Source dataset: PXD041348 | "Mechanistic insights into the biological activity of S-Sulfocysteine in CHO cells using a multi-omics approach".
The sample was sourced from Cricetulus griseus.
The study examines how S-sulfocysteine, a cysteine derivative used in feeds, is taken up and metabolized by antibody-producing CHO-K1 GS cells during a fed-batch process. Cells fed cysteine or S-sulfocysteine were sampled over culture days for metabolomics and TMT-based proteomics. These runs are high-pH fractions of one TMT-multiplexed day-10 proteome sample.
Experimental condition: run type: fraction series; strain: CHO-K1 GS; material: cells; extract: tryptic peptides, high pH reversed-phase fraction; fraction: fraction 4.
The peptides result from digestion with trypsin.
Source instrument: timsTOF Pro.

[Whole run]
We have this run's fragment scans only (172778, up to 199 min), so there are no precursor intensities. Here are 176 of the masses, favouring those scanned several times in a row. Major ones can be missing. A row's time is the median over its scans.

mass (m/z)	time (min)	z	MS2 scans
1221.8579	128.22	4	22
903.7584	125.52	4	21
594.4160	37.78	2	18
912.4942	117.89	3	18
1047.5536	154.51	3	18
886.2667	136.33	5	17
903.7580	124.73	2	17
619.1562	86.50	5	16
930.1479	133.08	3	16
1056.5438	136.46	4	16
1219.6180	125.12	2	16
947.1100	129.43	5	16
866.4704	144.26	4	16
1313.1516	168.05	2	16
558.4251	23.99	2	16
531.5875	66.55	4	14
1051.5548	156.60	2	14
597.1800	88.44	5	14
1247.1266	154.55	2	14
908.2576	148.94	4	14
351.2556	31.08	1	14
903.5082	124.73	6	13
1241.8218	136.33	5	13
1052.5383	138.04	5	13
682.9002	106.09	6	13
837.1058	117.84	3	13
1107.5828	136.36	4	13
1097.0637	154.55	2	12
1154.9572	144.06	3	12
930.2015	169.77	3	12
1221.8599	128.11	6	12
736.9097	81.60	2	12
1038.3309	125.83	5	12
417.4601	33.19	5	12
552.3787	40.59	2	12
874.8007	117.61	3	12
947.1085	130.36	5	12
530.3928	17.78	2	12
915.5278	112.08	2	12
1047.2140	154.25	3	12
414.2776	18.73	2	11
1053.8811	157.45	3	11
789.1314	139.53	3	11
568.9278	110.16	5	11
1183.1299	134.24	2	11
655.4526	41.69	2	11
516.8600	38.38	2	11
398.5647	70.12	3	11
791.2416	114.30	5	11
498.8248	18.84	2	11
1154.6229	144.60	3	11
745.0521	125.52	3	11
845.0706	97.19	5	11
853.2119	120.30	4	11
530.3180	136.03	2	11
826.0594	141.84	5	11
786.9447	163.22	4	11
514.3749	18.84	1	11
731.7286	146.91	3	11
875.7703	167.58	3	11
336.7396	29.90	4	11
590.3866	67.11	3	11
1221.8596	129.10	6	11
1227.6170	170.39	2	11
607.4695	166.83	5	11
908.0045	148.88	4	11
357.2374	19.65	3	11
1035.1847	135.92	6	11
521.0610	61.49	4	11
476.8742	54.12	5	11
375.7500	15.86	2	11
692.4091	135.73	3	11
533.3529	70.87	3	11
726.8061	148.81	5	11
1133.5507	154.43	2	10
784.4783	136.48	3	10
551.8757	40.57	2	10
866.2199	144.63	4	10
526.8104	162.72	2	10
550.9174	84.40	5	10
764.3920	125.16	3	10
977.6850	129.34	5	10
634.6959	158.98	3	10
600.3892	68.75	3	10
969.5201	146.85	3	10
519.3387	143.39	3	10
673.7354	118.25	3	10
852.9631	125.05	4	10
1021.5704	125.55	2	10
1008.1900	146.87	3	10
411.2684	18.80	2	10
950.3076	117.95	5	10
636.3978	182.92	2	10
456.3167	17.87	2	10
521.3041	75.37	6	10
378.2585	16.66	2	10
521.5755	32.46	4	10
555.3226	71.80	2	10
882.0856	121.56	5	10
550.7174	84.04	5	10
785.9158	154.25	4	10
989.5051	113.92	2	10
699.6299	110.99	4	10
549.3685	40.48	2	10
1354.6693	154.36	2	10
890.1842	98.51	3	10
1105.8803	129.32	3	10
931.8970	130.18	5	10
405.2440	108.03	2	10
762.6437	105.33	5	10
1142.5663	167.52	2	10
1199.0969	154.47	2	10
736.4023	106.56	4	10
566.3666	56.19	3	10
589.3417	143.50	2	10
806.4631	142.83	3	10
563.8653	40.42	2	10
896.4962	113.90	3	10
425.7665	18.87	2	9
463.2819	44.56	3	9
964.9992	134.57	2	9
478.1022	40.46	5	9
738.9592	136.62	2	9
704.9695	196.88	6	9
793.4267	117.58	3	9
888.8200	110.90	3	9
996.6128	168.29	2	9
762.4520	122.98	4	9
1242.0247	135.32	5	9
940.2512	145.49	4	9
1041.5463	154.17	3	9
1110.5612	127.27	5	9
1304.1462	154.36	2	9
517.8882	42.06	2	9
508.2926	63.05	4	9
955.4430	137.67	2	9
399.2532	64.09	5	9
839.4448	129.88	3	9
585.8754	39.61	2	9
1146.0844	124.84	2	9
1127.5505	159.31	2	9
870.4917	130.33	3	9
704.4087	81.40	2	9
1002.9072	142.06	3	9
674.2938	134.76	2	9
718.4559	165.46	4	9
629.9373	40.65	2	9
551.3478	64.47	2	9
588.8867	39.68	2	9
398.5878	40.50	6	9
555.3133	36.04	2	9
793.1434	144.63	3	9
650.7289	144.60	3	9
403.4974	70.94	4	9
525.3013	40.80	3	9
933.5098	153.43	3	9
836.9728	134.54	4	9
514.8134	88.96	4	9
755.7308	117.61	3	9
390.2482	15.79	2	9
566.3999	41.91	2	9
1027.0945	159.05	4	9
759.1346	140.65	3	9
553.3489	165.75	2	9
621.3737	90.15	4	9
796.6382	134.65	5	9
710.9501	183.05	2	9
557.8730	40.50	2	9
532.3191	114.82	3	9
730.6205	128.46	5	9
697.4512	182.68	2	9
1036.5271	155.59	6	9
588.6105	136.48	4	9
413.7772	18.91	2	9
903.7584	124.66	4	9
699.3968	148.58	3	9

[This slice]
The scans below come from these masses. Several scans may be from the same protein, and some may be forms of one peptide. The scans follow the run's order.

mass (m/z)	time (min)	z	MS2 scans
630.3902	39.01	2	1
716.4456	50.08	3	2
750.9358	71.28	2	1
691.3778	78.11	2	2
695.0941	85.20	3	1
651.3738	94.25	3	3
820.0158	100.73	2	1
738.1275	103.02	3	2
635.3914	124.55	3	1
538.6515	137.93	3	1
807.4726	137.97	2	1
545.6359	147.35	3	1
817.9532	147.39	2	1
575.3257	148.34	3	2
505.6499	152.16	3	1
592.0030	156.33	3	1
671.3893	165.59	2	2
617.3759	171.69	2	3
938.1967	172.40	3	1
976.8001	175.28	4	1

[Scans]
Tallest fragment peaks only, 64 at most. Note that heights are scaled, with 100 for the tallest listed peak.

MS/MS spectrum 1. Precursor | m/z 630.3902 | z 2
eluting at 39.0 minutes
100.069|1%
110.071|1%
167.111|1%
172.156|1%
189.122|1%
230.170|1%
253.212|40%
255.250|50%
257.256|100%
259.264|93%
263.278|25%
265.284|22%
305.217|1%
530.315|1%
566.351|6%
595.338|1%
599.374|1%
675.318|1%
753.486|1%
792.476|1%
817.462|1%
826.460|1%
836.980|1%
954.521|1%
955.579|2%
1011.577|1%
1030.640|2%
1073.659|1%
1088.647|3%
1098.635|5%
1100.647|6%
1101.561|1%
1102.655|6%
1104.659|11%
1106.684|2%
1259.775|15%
Candidate sequences: no confident match

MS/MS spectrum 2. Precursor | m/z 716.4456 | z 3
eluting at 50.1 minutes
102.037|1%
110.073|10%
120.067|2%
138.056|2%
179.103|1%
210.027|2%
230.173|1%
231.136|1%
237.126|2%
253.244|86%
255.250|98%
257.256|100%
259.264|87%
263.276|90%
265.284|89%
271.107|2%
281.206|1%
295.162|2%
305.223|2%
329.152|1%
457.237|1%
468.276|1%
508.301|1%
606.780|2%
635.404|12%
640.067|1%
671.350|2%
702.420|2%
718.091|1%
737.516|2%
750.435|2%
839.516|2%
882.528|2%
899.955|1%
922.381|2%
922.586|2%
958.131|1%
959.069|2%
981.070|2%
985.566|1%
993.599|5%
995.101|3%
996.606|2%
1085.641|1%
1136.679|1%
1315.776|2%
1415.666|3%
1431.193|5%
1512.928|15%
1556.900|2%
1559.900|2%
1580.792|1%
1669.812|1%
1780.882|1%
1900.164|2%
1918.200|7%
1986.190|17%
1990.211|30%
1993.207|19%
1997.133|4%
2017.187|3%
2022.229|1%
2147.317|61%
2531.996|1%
Candidate sequences:
  [TMTpro]-K[TMTpro]GGNK[TMTpro]DPSK[TMTpro] (fairly high, 90%)
Source protein: Cytochrome b5 type B (LOC113836502, A0A8C2LQD7)
Assignments:
- y3, 635.404
- b1, 737.516
- y4, 750.435
- b6, 1512.928
- precursor, 2147.317

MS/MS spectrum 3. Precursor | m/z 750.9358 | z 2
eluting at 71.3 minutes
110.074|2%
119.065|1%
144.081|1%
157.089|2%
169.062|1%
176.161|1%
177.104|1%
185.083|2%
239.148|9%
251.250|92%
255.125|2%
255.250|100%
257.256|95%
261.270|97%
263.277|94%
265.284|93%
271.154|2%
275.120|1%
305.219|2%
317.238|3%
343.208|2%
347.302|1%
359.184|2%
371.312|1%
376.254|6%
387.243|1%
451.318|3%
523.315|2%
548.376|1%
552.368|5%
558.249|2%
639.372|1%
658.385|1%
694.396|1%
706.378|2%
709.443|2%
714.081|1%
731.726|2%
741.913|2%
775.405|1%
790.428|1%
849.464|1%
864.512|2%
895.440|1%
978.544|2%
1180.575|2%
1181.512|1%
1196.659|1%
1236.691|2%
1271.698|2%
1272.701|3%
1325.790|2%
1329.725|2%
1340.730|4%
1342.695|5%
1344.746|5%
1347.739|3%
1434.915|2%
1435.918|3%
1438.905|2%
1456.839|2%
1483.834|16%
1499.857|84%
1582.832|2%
Candidate sequences:
  [TMTpro]-AFNNPTTK[TMTpro] (fairly high, 90%)
Source protein: Ubiquitin carboxyl-terminal hydrolase (Usp45, A0A8C2LXJ3)
Assignments:
- b1, 376.254
- y1, 451.318
- b2, 523.315
- y2, 552.368
- y5, 864.512
- y6, 978.544

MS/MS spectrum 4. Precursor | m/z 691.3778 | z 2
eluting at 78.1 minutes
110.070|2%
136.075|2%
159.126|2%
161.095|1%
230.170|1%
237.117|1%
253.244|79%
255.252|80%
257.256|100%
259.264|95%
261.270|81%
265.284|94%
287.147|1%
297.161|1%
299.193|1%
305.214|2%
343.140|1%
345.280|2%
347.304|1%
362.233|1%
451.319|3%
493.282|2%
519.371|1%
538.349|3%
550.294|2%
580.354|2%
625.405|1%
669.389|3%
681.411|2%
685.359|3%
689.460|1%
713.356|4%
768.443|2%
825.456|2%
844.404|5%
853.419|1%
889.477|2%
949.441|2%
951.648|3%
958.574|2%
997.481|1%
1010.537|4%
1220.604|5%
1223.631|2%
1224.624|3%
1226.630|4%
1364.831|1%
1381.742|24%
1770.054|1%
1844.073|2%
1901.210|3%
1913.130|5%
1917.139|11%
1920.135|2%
Candidate sequences:
  [TMTpro]-GMGYMSK[TMTpro] (fairly high, 90%)
Source protein: Coronin (Coro1c, G3HI96)
Assignments:
- Imm-Y, 136.075
- intact tag, 305.214
- b1, 362.233
- y1, 451.319
- b2, 493.282
- y2, 538.349
- b3, 550.294
- y3, 669.389
- a4, 685.359
- b4, 713.356
- b5, 844.404
- y5, 889.477
- precursor, 1381.742

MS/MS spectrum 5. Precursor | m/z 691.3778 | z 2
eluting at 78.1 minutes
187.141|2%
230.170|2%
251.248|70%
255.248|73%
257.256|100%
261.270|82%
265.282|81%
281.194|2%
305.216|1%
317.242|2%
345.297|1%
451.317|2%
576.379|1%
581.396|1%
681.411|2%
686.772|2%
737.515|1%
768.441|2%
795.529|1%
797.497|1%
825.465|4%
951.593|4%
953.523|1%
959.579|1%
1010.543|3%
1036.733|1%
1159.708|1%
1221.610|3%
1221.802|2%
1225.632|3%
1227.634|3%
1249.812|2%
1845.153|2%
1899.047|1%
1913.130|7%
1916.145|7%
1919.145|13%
Candidate sequences:
  [TMTpro]-GMGYMSK[TMTpro] (low, 60%)
  another sequence or form (low, 40%)
Source protein: Coronin (Coro1c, G3HI96), if the peptide is right
Assignments:
- intact tag, 305.216
- y1, 451.317

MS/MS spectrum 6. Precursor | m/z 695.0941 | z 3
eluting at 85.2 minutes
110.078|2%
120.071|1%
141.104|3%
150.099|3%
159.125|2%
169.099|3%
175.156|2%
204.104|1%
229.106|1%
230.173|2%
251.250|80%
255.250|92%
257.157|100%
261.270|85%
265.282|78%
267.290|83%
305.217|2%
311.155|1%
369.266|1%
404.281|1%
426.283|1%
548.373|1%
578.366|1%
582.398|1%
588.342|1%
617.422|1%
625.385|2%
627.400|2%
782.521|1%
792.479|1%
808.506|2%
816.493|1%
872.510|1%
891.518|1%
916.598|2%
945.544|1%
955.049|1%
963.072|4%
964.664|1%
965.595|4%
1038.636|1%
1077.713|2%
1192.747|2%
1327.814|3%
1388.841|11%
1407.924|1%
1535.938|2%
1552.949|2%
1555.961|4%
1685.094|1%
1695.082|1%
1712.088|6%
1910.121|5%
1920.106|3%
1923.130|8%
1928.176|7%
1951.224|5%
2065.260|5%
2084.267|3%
Candidate sequences:
  [TMTpro]-K[TMTpro]NILDSK[TMTpro]PAAN (medium, 65%)
  another sequence or form (very low, 35%)
Source protein: Coronin (Coro1c, G3HI96), if the peptide is right
Assignments:
- b1^2, 369.266
- b2^2, 426.283
- y6, 891.518
- b4, 1077.713
- b5, 1192.747
- b7-NH3, 1695.082
- b7, 1712.088
- b10, 1951.224

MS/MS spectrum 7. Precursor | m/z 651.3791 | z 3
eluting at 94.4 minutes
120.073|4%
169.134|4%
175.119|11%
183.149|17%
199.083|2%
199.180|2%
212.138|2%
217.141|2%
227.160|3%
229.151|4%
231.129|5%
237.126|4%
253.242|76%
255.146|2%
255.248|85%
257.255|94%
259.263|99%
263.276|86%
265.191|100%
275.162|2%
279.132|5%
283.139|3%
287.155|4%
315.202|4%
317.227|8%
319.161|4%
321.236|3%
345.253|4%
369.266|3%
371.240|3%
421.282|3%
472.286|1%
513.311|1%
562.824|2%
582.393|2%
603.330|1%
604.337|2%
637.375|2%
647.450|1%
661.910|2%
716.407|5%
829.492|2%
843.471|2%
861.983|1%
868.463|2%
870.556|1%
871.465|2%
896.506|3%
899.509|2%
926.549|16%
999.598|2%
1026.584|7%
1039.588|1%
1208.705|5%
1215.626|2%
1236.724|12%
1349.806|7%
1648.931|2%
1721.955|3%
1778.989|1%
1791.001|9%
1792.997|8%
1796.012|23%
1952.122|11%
Candidate sequences:
  [TMTpro]-K[TMTpro]C[Carbamidomethyl]EPIIMTVPR (fairly high, 90%)
Source protein: Coronin (Coro1c, G3HI96)
Assignments:
- y1, 175.119
- y2-NH3, 255.146
- b1^2, 369.266
- y3, 371.240
- y4, 472.286
- y5, 603.330
- y6, 716.407
- y7, 829.492
- y8, 926.549
- b3, 1026.584
- y10, 1215.626
- b5, 1236.724
- b6, 1349.806
- precursor, 1952.122

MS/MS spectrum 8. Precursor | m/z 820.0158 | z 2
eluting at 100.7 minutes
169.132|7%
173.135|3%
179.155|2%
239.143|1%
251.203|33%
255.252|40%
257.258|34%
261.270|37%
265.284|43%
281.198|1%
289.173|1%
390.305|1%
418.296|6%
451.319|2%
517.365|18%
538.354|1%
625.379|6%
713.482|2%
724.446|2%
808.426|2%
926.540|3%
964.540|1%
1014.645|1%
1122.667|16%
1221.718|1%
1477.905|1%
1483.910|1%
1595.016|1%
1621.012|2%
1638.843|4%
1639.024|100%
Candidate sequences:
  [TMTpro]-LVPVTTVSSK[TMTpro] (high, 99%)
Source protein: Mitochondrial antiviral-signaling protein (Mavs, A0A9J7G5L5)
Assignments:
- a1, 390.305
- b1, 418.296
- y1, 451.319
- b2, 517.365
- y2, 538.354
- y3, 625.379
- b4, 713.482
- y4, 724.446
- y6, 926.540
- b7, 1014.645
- y8, 1122.667
- y9, 1221.718
- precursor, 1639.024

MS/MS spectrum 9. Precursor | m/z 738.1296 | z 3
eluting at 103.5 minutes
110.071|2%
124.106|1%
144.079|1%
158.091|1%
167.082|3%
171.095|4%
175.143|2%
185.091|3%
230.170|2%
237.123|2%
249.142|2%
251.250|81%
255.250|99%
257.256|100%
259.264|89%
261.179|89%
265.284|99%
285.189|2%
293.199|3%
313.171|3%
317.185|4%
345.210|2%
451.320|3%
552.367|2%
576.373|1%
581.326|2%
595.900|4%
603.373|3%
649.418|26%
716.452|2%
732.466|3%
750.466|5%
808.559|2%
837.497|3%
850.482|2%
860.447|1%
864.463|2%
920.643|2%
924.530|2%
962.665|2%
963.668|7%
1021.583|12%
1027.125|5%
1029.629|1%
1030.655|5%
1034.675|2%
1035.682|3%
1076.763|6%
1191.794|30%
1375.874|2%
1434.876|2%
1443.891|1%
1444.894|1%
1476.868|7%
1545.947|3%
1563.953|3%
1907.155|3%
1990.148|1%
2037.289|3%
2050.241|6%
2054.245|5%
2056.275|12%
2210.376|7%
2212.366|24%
Candidate sequences:
  [TMTpro]-K[TMTpro]LLLDPSSTPTK[TMTpro] (fairly high, 90%)
Source protein: Ragulator complex protein LAMTOR1 (H671_3g8566, A0A061IFA5)
Assignments:
- y1, 451.320
- y2, 552.367
- y3, 649.418
- y4, 750.466
- y5, 837.497
- y6, 924.530
- y7, 1021.583
- b4, 1076.763
- b5, 1191.794
- b7, 1375.874
- b8-H2O, 1444.894
- b9-H2O, 1545.947
- b9, 1563.953
- precursor, 2212.366

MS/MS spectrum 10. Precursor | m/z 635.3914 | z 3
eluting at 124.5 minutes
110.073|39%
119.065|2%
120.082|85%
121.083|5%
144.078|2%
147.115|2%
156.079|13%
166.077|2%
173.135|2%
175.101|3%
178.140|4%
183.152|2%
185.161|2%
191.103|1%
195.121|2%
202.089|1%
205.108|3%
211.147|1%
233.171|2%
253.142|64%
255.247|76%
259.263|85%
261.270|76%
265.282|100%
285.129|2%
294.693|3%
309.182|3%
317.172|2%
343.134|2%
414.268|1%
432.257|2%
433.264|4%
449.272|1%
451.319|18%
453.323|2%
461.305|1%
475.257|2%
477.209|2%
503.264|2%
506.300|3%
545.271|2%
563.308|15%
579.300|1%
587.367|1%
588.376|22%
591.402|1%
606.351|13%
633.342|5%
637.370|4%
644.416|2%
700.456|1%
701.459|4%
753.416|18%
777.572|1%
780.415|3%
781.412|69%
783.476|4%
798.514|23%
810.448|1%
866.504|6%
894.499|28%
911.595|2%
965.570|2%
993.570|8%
Candidate sequences:
  [TMTpro]-SGGGAFLVLPLHK[TMTpro] (high, 99%)
Source protein: Coronin (Coro1c, G3HI96)
Assignments:
- Imm-H, 110.073
- Imm-F, 120.082
- y2^2, 294.693
- b2, 449.272
- y1, 451.319
- b4, 563.308
- y2, 588.376
- y3, 701.459
- a6, 753.416
- b6, 781.412
- y4, 798.514
- a7, 866.504
- b7, 894.499
- y5, 911.595
- a8, 965.570
- b8, 993.570

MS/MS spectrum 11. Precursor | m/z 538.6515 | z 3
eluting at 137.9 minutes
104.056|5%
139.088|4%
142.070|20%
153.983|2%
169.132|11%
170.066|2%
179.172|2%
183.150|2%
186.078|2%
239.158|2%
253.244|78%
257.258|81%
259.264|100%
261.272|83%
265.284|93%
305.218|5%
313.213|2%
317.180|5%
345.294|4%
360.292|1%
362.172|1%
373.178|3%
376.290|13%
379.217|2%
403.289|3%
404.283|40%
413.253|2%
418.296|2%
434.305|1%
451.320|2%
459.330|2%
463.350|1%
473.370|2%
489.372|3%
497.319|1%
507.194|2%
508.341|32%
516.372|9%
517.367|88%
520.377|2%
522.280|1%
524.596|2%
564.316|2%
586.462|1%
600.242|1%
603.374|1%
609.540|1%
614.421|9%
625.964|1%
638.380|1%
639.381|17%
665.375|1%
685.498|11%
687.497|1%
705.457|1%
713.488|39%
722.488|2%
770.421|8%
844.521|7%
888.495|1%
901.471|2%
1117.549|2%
Candidate sequences:
  [TMTpro]-VIPVMMMGK[TMTpro] (high, 99%)
Source protein: Adenosine 3'-phospho 5'-phosphosulfate transporter 1 (Slc35b2, A0A9J7J1R8)
Assignments:
- a1, 376.290
- b1, 404.283
- y1, 451.320
- a2, 489.372
- y2, 508.341
- b2, 517.367
- b3, 614.421
- y3, 639.381
- a4, 685.498
- b4, 713.488
- y4, 770.421
- b5, 844.521
- y5, 901.471

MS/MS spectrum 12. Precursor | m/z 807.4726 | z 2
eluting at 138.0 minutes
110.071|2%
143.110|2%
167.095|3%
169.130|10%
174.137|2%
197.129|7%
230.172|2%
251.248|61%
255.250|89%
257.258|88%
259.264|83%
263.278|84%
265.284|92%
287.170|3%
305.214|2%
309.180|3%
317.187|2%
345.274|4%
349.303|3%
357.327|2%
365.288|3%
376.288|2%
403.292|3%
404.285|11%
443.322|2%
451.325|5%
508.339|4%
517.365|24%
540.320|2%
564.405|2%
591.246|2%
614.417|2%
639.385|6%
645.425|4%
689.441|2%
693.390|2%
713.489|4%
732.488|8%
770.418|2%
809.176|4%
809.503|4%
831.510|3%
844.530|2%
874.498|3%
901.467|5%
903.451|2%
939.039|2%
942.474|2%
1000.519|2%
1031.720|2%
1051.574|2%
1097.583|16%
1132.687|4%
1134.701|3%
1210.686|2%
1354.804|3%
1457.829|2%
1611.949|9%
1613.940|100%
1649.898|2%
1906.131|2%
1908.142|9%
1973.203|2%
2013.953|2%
Same neutral mass as scan 11, in a different charge state and at about the same time. Shared peaks include scan 11's b3, b4, b5, y1, y2, y3, y4 and y5.
Candidate sequences:
  [TMTpro]-VIPVMMMGK[TMTpro] (fairly high, 90%)
Source protein: Adenosine 3'-phospho 5'-phosphosulfate transporter 1 (Slc35b2, A0A9J7J1R8)
Assignments:
- intact tag, 305.214
- a1, 376.288
- b1, 404.285
- y1, 451.325
- y2, 508.339
- b2, 517.365
- b3, 614.417
- y3, 639.385
- b4, 713.489
- y4, 770.418
- b5, 844.530
- y5, 901.467
- y6, 1000.519
- y7, 1097.583
- y8, 1210.686
- precursor, 1613.940

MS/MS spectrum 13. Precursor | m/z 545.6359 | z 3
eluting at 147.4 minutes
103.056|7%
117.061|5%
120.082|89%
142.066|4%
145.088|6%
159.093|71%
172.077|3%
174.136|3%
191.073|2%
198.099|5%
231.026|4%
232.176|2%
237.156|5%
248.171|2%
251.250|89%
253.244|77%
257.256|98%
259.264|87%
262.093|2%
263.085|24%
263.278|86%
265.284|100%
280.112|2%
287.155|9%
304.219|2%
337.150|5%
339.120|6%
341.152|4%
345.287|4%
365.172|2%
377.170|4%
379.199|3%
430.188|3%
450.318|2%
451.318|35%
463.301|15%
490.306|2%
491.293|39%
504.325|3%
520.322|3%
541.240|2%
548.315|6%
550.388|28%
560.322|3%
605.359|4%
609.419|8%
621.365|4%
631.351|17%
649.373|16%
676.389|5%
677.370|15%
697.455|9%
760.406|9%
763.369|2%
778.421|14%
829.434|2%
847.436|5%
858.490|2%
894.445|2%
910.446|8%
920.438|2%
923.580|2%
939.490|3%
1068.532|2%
Candidate sequences:
  [TMTpro]-WWTC[Carbamidomethyl]FVK[TMTpro] (high, 99%)
Source protein: Anaphase-promoting complex subunit 7 (H671_4g11508, A0A061I5E3)
Assignments:
- Imm-F, 120.082
- Imm-W, 159.093
- y1, 451.318
- a1, 463.301
- b1, 491.293
- y2, 550.388
- a2, 649.373
- b2, 677.370
- y3, 697.455
- b3-H2O, 760.406
- b3, 778.421
- b4-H2O, 920.438

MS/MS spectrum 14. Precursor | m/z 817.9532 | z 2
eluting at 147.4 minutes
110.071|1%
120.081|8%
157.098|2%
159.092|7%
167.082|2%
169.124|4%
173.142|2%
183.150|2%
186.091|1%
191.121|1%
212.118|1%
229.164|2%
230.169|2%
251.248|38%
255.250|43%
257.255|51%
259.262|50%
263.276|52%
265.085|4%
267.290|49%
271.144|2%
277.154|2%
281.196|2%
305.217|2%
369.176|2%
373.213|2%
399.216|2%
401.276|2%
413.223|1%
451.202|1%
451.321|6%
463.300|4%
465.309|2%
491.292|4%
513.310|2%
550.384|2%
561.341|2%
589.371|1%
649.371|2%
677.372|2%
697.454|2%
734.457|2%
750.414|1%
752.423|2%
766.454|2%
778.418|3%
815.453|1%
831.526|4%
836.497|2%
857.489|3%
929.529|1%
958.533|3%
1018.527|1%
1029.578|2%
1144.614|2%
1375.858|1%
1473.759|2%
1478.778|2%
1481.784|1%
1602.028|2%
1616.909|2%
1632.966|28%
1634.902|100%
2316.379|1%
Same neutral mass as scan 13, in a different charge state and at about the same time. Recurring here: scan 13's b1, b2, b3, y1, y2 and y3.
Candidate sequences:
  [TMTpro]-WWTC[Carbamidomethyl]FVK[TMTpro] (fairly high, 90%)
Source protein: Anaphase-promoting complex subunit 7 (H671_4g11508, A0A061I5E3)
Assignments:
- Imm-F, 120.081
- Imm-W, 159.092
- y1, 451.321
- a1, 463.300
- b1, 491.292
- y2, 550.384
- a2, 649.371
- b2, 677.372
- y3, 697.454
- b3, 778.418
- y4, 857.489
- y5, 958.533
- y6, 1144.614
- precursor, 1634.902

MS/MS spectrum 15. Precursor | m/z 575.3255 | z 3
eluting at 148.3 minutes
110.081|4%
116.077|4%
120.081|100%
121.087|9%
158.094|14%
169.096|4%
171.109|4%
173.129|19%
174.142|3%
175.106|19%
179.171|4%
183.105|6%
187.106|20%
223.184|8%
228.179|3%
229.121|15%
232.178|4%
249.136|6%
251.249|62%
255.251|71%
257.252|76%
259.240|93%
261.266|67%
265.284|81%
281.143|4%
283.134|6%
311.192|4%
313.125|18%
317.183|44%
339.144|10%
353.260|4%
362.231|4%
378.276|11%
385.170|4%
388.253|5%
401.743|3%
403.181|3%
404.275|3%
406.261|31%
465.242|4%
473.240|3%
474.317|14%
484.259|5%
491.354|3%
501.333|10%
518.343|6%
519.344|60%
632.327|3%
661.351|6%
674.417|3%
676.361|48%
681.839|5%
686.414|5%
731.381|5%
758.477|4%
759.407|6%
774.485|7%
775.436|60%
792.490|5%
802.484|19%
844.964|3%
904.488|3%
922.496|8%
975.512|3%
Candidate sequences:
  [TMTpro]-TIPWFVSDVTVR (fairly high, 90%)
Source protein: Sugar phosphate phosphatase (Armt1, G3GU16)
Assignments:
- Imm-F, 120.081
- y1-NH3, 158.094
- int. SDVT, 403.181
- b1, 406.261
- a2, 491.354
- b2-H2O, 501.333
- b2, 519.344
- y6, 676.361
- a4, 774.485
- y7, 775.436
- b4, 802.484
- y8-H2O, 904.488
- y8, 922.496

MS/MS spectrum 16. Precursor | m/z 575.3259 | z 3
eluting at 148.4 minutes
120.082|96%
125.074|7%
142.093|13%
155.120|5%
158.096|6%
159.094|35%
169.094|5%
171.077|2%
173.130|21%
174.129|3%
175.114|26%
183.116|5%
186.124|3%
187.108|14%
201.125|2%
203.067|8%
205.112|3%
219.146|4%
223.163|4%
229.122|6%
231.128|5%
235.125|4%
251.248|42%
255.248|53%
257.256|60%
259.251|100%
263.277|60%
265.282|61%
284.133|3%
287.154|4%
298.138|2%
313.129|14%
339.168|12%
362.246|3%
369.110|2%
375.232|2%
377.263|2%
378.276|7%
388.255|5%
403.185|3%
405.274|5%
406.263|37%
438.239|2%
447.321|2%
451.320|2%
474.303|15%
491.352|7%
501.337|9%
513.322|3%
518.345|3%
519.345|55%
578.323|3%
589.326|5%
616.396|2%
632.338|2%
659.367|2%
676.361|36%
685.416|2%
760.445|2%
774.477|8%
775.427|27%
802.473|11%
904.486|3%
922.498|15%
Same precursor as scan 15 and at about the same time. Shared peaks include that scan's b1, b2, b4, y6, y7 and y8.
Candidate sequences:
  [TMTpro]-TIPWFVSDVTVR (high, 99%)
Source protein: Sugar phosphate phosphatase (Armt1, G3GU16)
Assignments:
- Imm-F, 120.082
- Imm-W, 159.094
- y3, 375.232
- b1, 406.263
- y4, 474.303
- a2, 491.352
- b2-H2O, 501.337
- b2, 519.345
- y5, 589.326
- b3, 616.396
- y6, 676.361
- a4, 774.477
- y7, 775.427
- b4, 802.473
- y8-H2O, 904.486
- y8, 922.498

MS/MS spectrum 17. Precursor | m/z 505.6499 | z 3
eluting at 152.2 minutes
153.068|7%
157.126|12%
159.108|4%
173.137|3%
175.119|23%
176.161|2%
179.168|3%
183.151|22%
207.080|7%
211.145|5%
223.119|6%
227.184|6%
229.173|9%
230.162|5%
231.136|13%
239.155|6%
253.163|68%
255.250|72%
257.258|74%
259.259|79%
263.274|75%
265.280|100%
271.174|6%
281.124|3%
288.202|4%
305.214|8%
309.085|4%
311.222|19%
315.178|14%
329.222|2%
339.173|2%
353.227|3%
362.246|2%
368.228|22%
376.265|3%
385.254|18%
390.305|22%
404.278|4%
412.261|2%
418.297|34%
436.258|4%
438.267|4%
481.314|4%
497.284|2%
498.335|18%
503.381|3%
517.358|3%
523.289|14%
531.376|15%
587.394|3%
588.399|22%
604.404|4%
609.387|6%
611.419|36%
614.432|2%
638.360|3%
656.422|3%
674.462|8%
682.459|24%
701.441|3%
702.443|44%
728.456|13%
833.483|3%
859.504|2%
Candidate sequences:
  [TMTpro]-LIGNMALLPIR (high, 99%)
Source protein: Anaphase-promoting complex subunit 7 (H671_4g11508, A0A061I5E3)
Assignments:
- y1, 175.119
- y2-NH3, 271.174
- y2, 288.202
- intact tag, 305.214
- y3-NH3, 368.228
- y3, 385.254
- a1, 390.305
- b1, 418.297
- y4-NH3, 481.314
- y4, 498.335
- a2, 503.381
- b2, 531.376
- b3, 588.399
- y5, 611.419
- y6, 682.459
- b4, 702.443
- b5, 833.483

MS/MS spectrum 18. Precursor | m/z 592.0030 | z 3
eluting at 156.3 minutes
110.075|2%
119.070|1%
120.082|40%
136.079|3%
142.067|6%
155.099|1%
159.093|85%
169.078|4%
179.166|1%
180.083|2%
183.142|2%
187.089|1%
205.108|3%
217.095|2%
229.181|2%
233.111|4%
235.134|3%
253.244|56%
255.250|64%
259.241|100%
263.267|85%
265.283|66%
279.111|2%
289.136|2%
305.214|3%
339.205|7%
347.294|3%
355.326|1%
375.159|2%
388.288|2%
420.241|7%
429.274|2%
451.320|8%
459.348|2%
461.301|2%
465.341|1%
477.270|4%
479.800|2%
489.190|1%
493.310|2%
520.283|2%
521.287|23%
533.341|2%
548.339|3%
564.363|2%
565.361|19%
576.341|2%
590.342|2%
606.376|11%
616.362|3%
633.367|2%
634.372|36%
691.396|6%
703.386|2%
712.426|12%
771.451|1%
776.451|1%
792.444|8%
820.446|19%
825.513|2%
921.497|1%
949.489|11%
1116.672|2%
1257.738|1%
Candidate sequences:
  [TMTpro]-DTLWELFNK[TMTpro] (high, 99%)
Source protein: Mitochondrial antiviral-signaling protein (Mavs, A0A9J7G5L5)
Assignments:
- Imm-F, 120.082
- Imm-W, 159.093
- intact tag, 305.214
- b1, 420.241
- y1, 451.320
- b2, 521.287
- y2-NH3, 548.339
- y2, 565.361
- a3, 606.376
- b3-H2O, 616.362
- b3, 634.372
- y3, 712.426
- b4, 820.446
- y4, 825.513
- a5, 921.497
- b5, 949.489

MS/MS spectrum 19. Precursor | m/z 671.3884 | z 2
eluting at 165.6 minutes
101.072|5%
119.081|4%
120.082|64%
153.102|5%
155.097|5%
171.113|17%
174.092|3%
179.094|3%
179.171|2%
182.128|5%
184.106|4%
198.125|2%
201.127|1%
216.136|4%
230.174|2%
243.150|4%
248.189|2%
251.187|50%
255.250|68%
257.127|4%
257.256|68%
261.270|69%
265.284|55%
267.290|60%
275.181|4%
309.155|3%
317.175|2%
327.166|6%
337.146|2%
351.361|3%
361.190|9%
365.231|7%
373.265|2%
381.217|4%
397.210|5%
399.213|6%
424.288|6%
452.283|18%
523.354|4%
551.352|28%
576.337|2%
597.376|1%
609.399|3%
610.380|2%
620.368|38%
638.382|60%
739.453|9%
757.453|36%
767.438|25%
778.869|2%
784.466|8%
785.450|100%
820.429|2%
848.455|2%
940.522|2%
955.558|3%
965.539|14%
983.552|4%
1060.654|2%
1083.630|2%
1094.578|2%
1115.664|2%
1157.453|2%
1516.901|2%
Candidate sequences:
  [TMTpro]-FVSFPTQVL (fairly high, 95%)
Source protein: Adenosine 3'-phospho 5'-phosphosulfate transporter 1 (Slc35b2, A0A9J7J1R8)
Assignments:
- Imm-Q, 101.072
- Imm-F, 120.082
- int. PTQ-H2O, 309.155
- int. PTQ, 327.166
- a1, 424.288
- b1, 452.283
- a2, 523.354
- b2, 551.352
- b3-H2O, 620.368
- b3, 638.382
- a4, 757.453
- b4-H2O, 767.438
- b4, 785.450
- a6, 955.558
- b6-H2O, 965.539
- b6, 983.552
- b7-NH3, 1094.578

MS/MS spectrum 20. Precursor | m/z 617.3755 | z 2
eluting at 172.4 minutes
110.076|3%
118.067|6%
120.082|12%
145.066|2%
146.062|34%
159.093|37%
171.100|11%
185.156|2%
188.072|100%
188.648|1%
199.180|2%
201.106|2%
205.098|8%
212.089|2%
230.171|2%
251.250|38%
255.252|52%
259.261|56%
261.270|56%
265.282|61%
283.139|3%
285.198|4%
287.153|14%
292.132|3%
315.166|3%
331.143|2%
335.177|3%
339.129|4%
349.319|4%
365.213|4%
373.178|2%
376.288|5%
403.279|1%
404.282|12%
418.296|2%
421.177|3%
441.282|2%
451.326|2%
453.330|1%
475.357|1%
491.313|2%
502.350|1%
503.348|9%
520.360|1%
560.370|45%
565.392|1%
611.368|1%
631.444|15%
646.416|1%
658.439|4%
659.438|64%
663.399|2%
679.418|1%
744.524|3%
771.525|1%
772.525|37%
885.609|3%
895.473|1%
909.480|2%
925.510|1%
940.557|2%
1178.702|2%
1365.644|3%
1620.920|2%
Candidate sequences:
  [TMTpro]-VVGVLLGSW (high, 99%)
Source protein: 26S proteasome non-ATPase regulatory subunit 7 (H671_3g9708, A0A061IC12)
Assignments:
- Imm-W, 159.093
- y1, 205.098
- y2, 292.132
- y3-H2O, 331.143
- a1, 376.288
- b1, 404.282
- a2, 475.357
- b2, 503.348
- b3, 560.370
- a4, 631.444
- b4, 659.438
- a5, 744.524
- b5, 772.525
- b6, 885.609

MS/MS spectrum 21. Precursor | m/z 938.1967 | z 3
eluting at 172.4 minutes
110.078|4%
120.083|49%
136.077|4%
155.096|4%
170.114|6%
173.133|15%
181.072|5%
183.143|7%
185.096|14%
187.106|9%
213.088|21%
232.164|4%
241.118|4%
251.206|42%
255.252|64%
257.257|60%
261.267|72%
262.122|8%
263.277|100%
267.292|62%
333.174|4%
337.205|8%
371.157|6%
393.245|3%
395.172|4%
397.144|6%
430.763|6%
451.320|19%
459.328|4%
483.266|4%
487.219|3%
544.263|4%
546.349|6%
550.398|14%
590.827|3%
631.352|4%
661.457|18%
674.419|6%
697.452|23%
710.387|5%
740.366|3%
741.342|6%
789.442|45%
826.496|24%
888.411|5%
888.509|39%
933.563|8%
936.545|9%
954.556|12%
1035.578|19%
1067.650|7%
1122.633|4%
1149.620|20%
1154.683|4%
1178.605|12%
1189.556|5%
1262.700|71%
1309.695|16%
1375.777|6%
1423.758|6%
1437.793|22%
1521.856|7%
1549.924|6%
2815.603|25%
Candidate sequences:
  [TMTpro]-QLQDVFNLLPDASLQEFVK[TMTpro] (high, 99%)
Source protein: 26S proteasome non-ATPase regulatory subunit 7 (H671_3g9708, A0A061IC12)
Assignments:
- Imm-F, 120.083
- int. PDAS, 371.157
- y1, 451.320
- b2, 546.349
- y2, 550.398
- b3, 674.419
- y3, 697.452
- y10-H2O^2, 710.387
- b4, 789.442
- y4, 826.496
- b5, 888.509
- y5-H2O, 936.545
- y5, 954.556
- b6, 1035.578
- y6, 1067.650
- b7, 1149.620
- y7, 1154.683
- b8, 1262.700
- b9, 1375.777
- y10, 1437.793

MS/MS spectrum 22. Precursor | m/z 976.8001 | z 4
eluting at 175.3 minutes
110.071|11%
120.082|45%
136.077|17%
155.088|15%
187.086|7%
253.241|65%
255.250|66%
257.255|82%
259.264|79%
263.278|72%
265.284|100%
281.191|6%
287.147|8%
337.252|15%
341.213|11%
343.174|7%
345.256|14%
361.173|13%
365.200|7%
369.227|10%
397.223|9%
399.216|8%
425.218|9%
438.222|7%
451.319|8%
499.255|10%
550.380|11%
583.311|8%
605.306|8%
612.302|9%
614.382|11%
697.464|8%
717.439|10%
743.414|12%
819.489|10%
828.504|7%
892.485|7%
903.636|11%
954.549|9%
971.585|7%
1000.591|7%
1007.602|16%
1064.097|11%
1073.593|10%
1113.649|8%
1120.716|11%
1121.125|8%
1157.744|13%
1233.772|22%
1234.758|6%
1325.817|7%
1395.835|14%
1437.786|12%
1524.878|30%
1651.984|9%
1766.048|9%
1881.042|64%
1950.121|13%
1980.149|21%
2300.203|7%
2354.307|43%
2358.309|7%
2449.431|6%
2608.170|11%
Compared with scan 21, the neutral mass is about 1091.60 Da heavier. Shared peaks include that scan's y1, y3, y5 and y10. Moved by the same mass: scan 21's b3 to 1766.048 (b12 here), b4 to 1881.042 (b13 here), b5 to 1980.149 (b14 here), b8 to 2354.307 (b17 here).
Candidate sequences:
  [TMTpro]-LPINHQIIYQLQDVFNLLPDASLQEFVK[TMTpro] (high, 99%)
Source protein: 26S proteasome non-ATPase regulatory subunit 7 (H671_3g9708, A0A061IC12)
Assignments:
- Imm-H, 110.071
- Imm-F, 120.082
- Imm-Y, 136.077
- y1, 451.319
- y2, 550.380
- int. PDASLQ, 612.302
- y3, 697.464
- b11^2, 819.489
- y5, 954.549
- b6, 1007.602
- b15^2, 1064.097
- b16^2, 1121.125
- b8, 1233.772
- y10, 1437.786
- b10, 1524.878
- b12, 1766.048
- b13, 1881.042
- b14, 1980.149
- b17, 2354.307
- b18-H2O, 2449.431

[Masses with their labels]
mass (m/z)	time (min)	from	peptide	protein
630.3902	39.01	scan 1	unknown	-
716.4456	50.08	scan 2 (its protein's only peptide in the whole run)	[TMTpro]-K[TMTpro]GGNK[TMTpro]DPSK[TMTpro]	Cytochrome b5 type B (A0A8C2LQD7) (rests on one peptide)
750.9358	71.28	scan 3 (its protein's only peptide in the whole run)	[TMTpro]-AFNNPTTK[TMTpro]	Usp45 (rests on one peptide)
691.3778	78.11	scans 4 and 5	[TMTpro]-GMGYMSK[TMTpro]	Coro1c
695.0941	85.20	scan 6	[TMTpro]-K[TMTpro]NILDSK[TMTpro]PAAN (uncertain)	Coro1c, if the peptide is right
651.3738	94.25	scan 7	[TMTpro]-K[TMTpro]C[Carbamidomethyl]EPIIMTVPR	Coro1c
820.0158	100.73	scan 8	[TMTpro]-LVPVTTVSSK[TMTpro]	Mavs
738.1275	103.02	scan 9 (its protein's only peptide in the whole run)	[TMTpro]-K[TMTpro]LLLDPSSTPTK[TMTpro]	Ragulator complex protein LAMTOR1 (A0A061IFA5) (rests on one peptide)
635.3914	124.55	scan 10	[TMTpro]-SGGGAFLVLPLHK[TMTpro]	Coro1c
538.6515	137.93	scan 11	[TMTpro]-VIPVMMMGK[TMTpro]	Slc35b2
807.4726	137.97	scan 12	[TMTpro]-VIPVMMMGK[TMTpro]	Slc35b2
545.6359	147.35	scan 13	[TMTpro]-WWTC[Carbamidomethyl]FVK[TMTpro]	Anaphase-promoting complex subunit 7 (A0A061I5E3)
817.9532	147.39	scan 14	[TMTpro]-WWTC[Carbamidomethyl]FVK[TMTpro]	Anaphase-promoting complex subunit 7 (A0A061I5E3)
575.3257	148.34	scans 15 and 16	[TMTpro]-TIPWFVSDVTVR	Armt1
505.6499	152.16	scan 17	[TMTpro]-LIGNMALLPIR	Anaphase-promoting complex subunit 7 (A0A061I5E3)
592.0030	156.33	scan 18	[TMTpro]-DTLWELFNK[TMTpro]	Mavs
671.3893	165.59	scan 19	[TMTpro]-FVSFPTQVL	Slc35b2
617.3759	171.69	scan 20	[TMTpro]-VVGVLLGSW	26S proteasome non-ATPase regulatory subunit 7 (A0A061IC12)
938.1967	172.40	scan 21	[TMTpro]-QLQDVFNLLPDASLQEFVK[TMTpro]	26S proteasome non-ATPase regulatory subunit 7 (A0A061IC12)
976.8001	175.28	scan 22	[TMTpro]-LPINHQIIYQLQDVFNLLPDASLQEFVK[TMTpro]	26S proteasome non-ATPase regulatory subunit 7 (A0A061IC12)

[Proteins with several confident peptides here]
- Scans 4, 7 and 10: 3 peptides of Coronin (Coro1c, G3HI96). These scans cover residues 53-65, 316-322 and 342-352 of its 474 residues. Scans 5 and 6 may belong here too.
- Scans 8 and 18: 2 peptides of Mitochondrial antiviral-signaling protein (Mavs, A0A9J7G5L5). These scans cover residues 53-61 and 290-299 of its 505 residues.
- Scans 11, 12 and 19: 2 peptides of Adenosine 3'-phospho 5'-phosphosulfate transporter 1 (Slc35b2, A0A9J7J1R8). These scans cover residues 207-215 and 221-229 of its 432 residues.
- Scans 13, 14 and 17: 2 peptides of Anaphase-promoting complex subunit 7 (H671_4g11508, A0A061I5E3). These scans cover residues 15-25 and 161-167 of its 634 residues.
- Scans 20, 21 and 22: 3 peptides of 26S proteasome non-ATPase regulatory subunit 7 (H671_3g9708, A0A061IC12). These scans cover residues 56-64 and 241-268 of its 341 residues.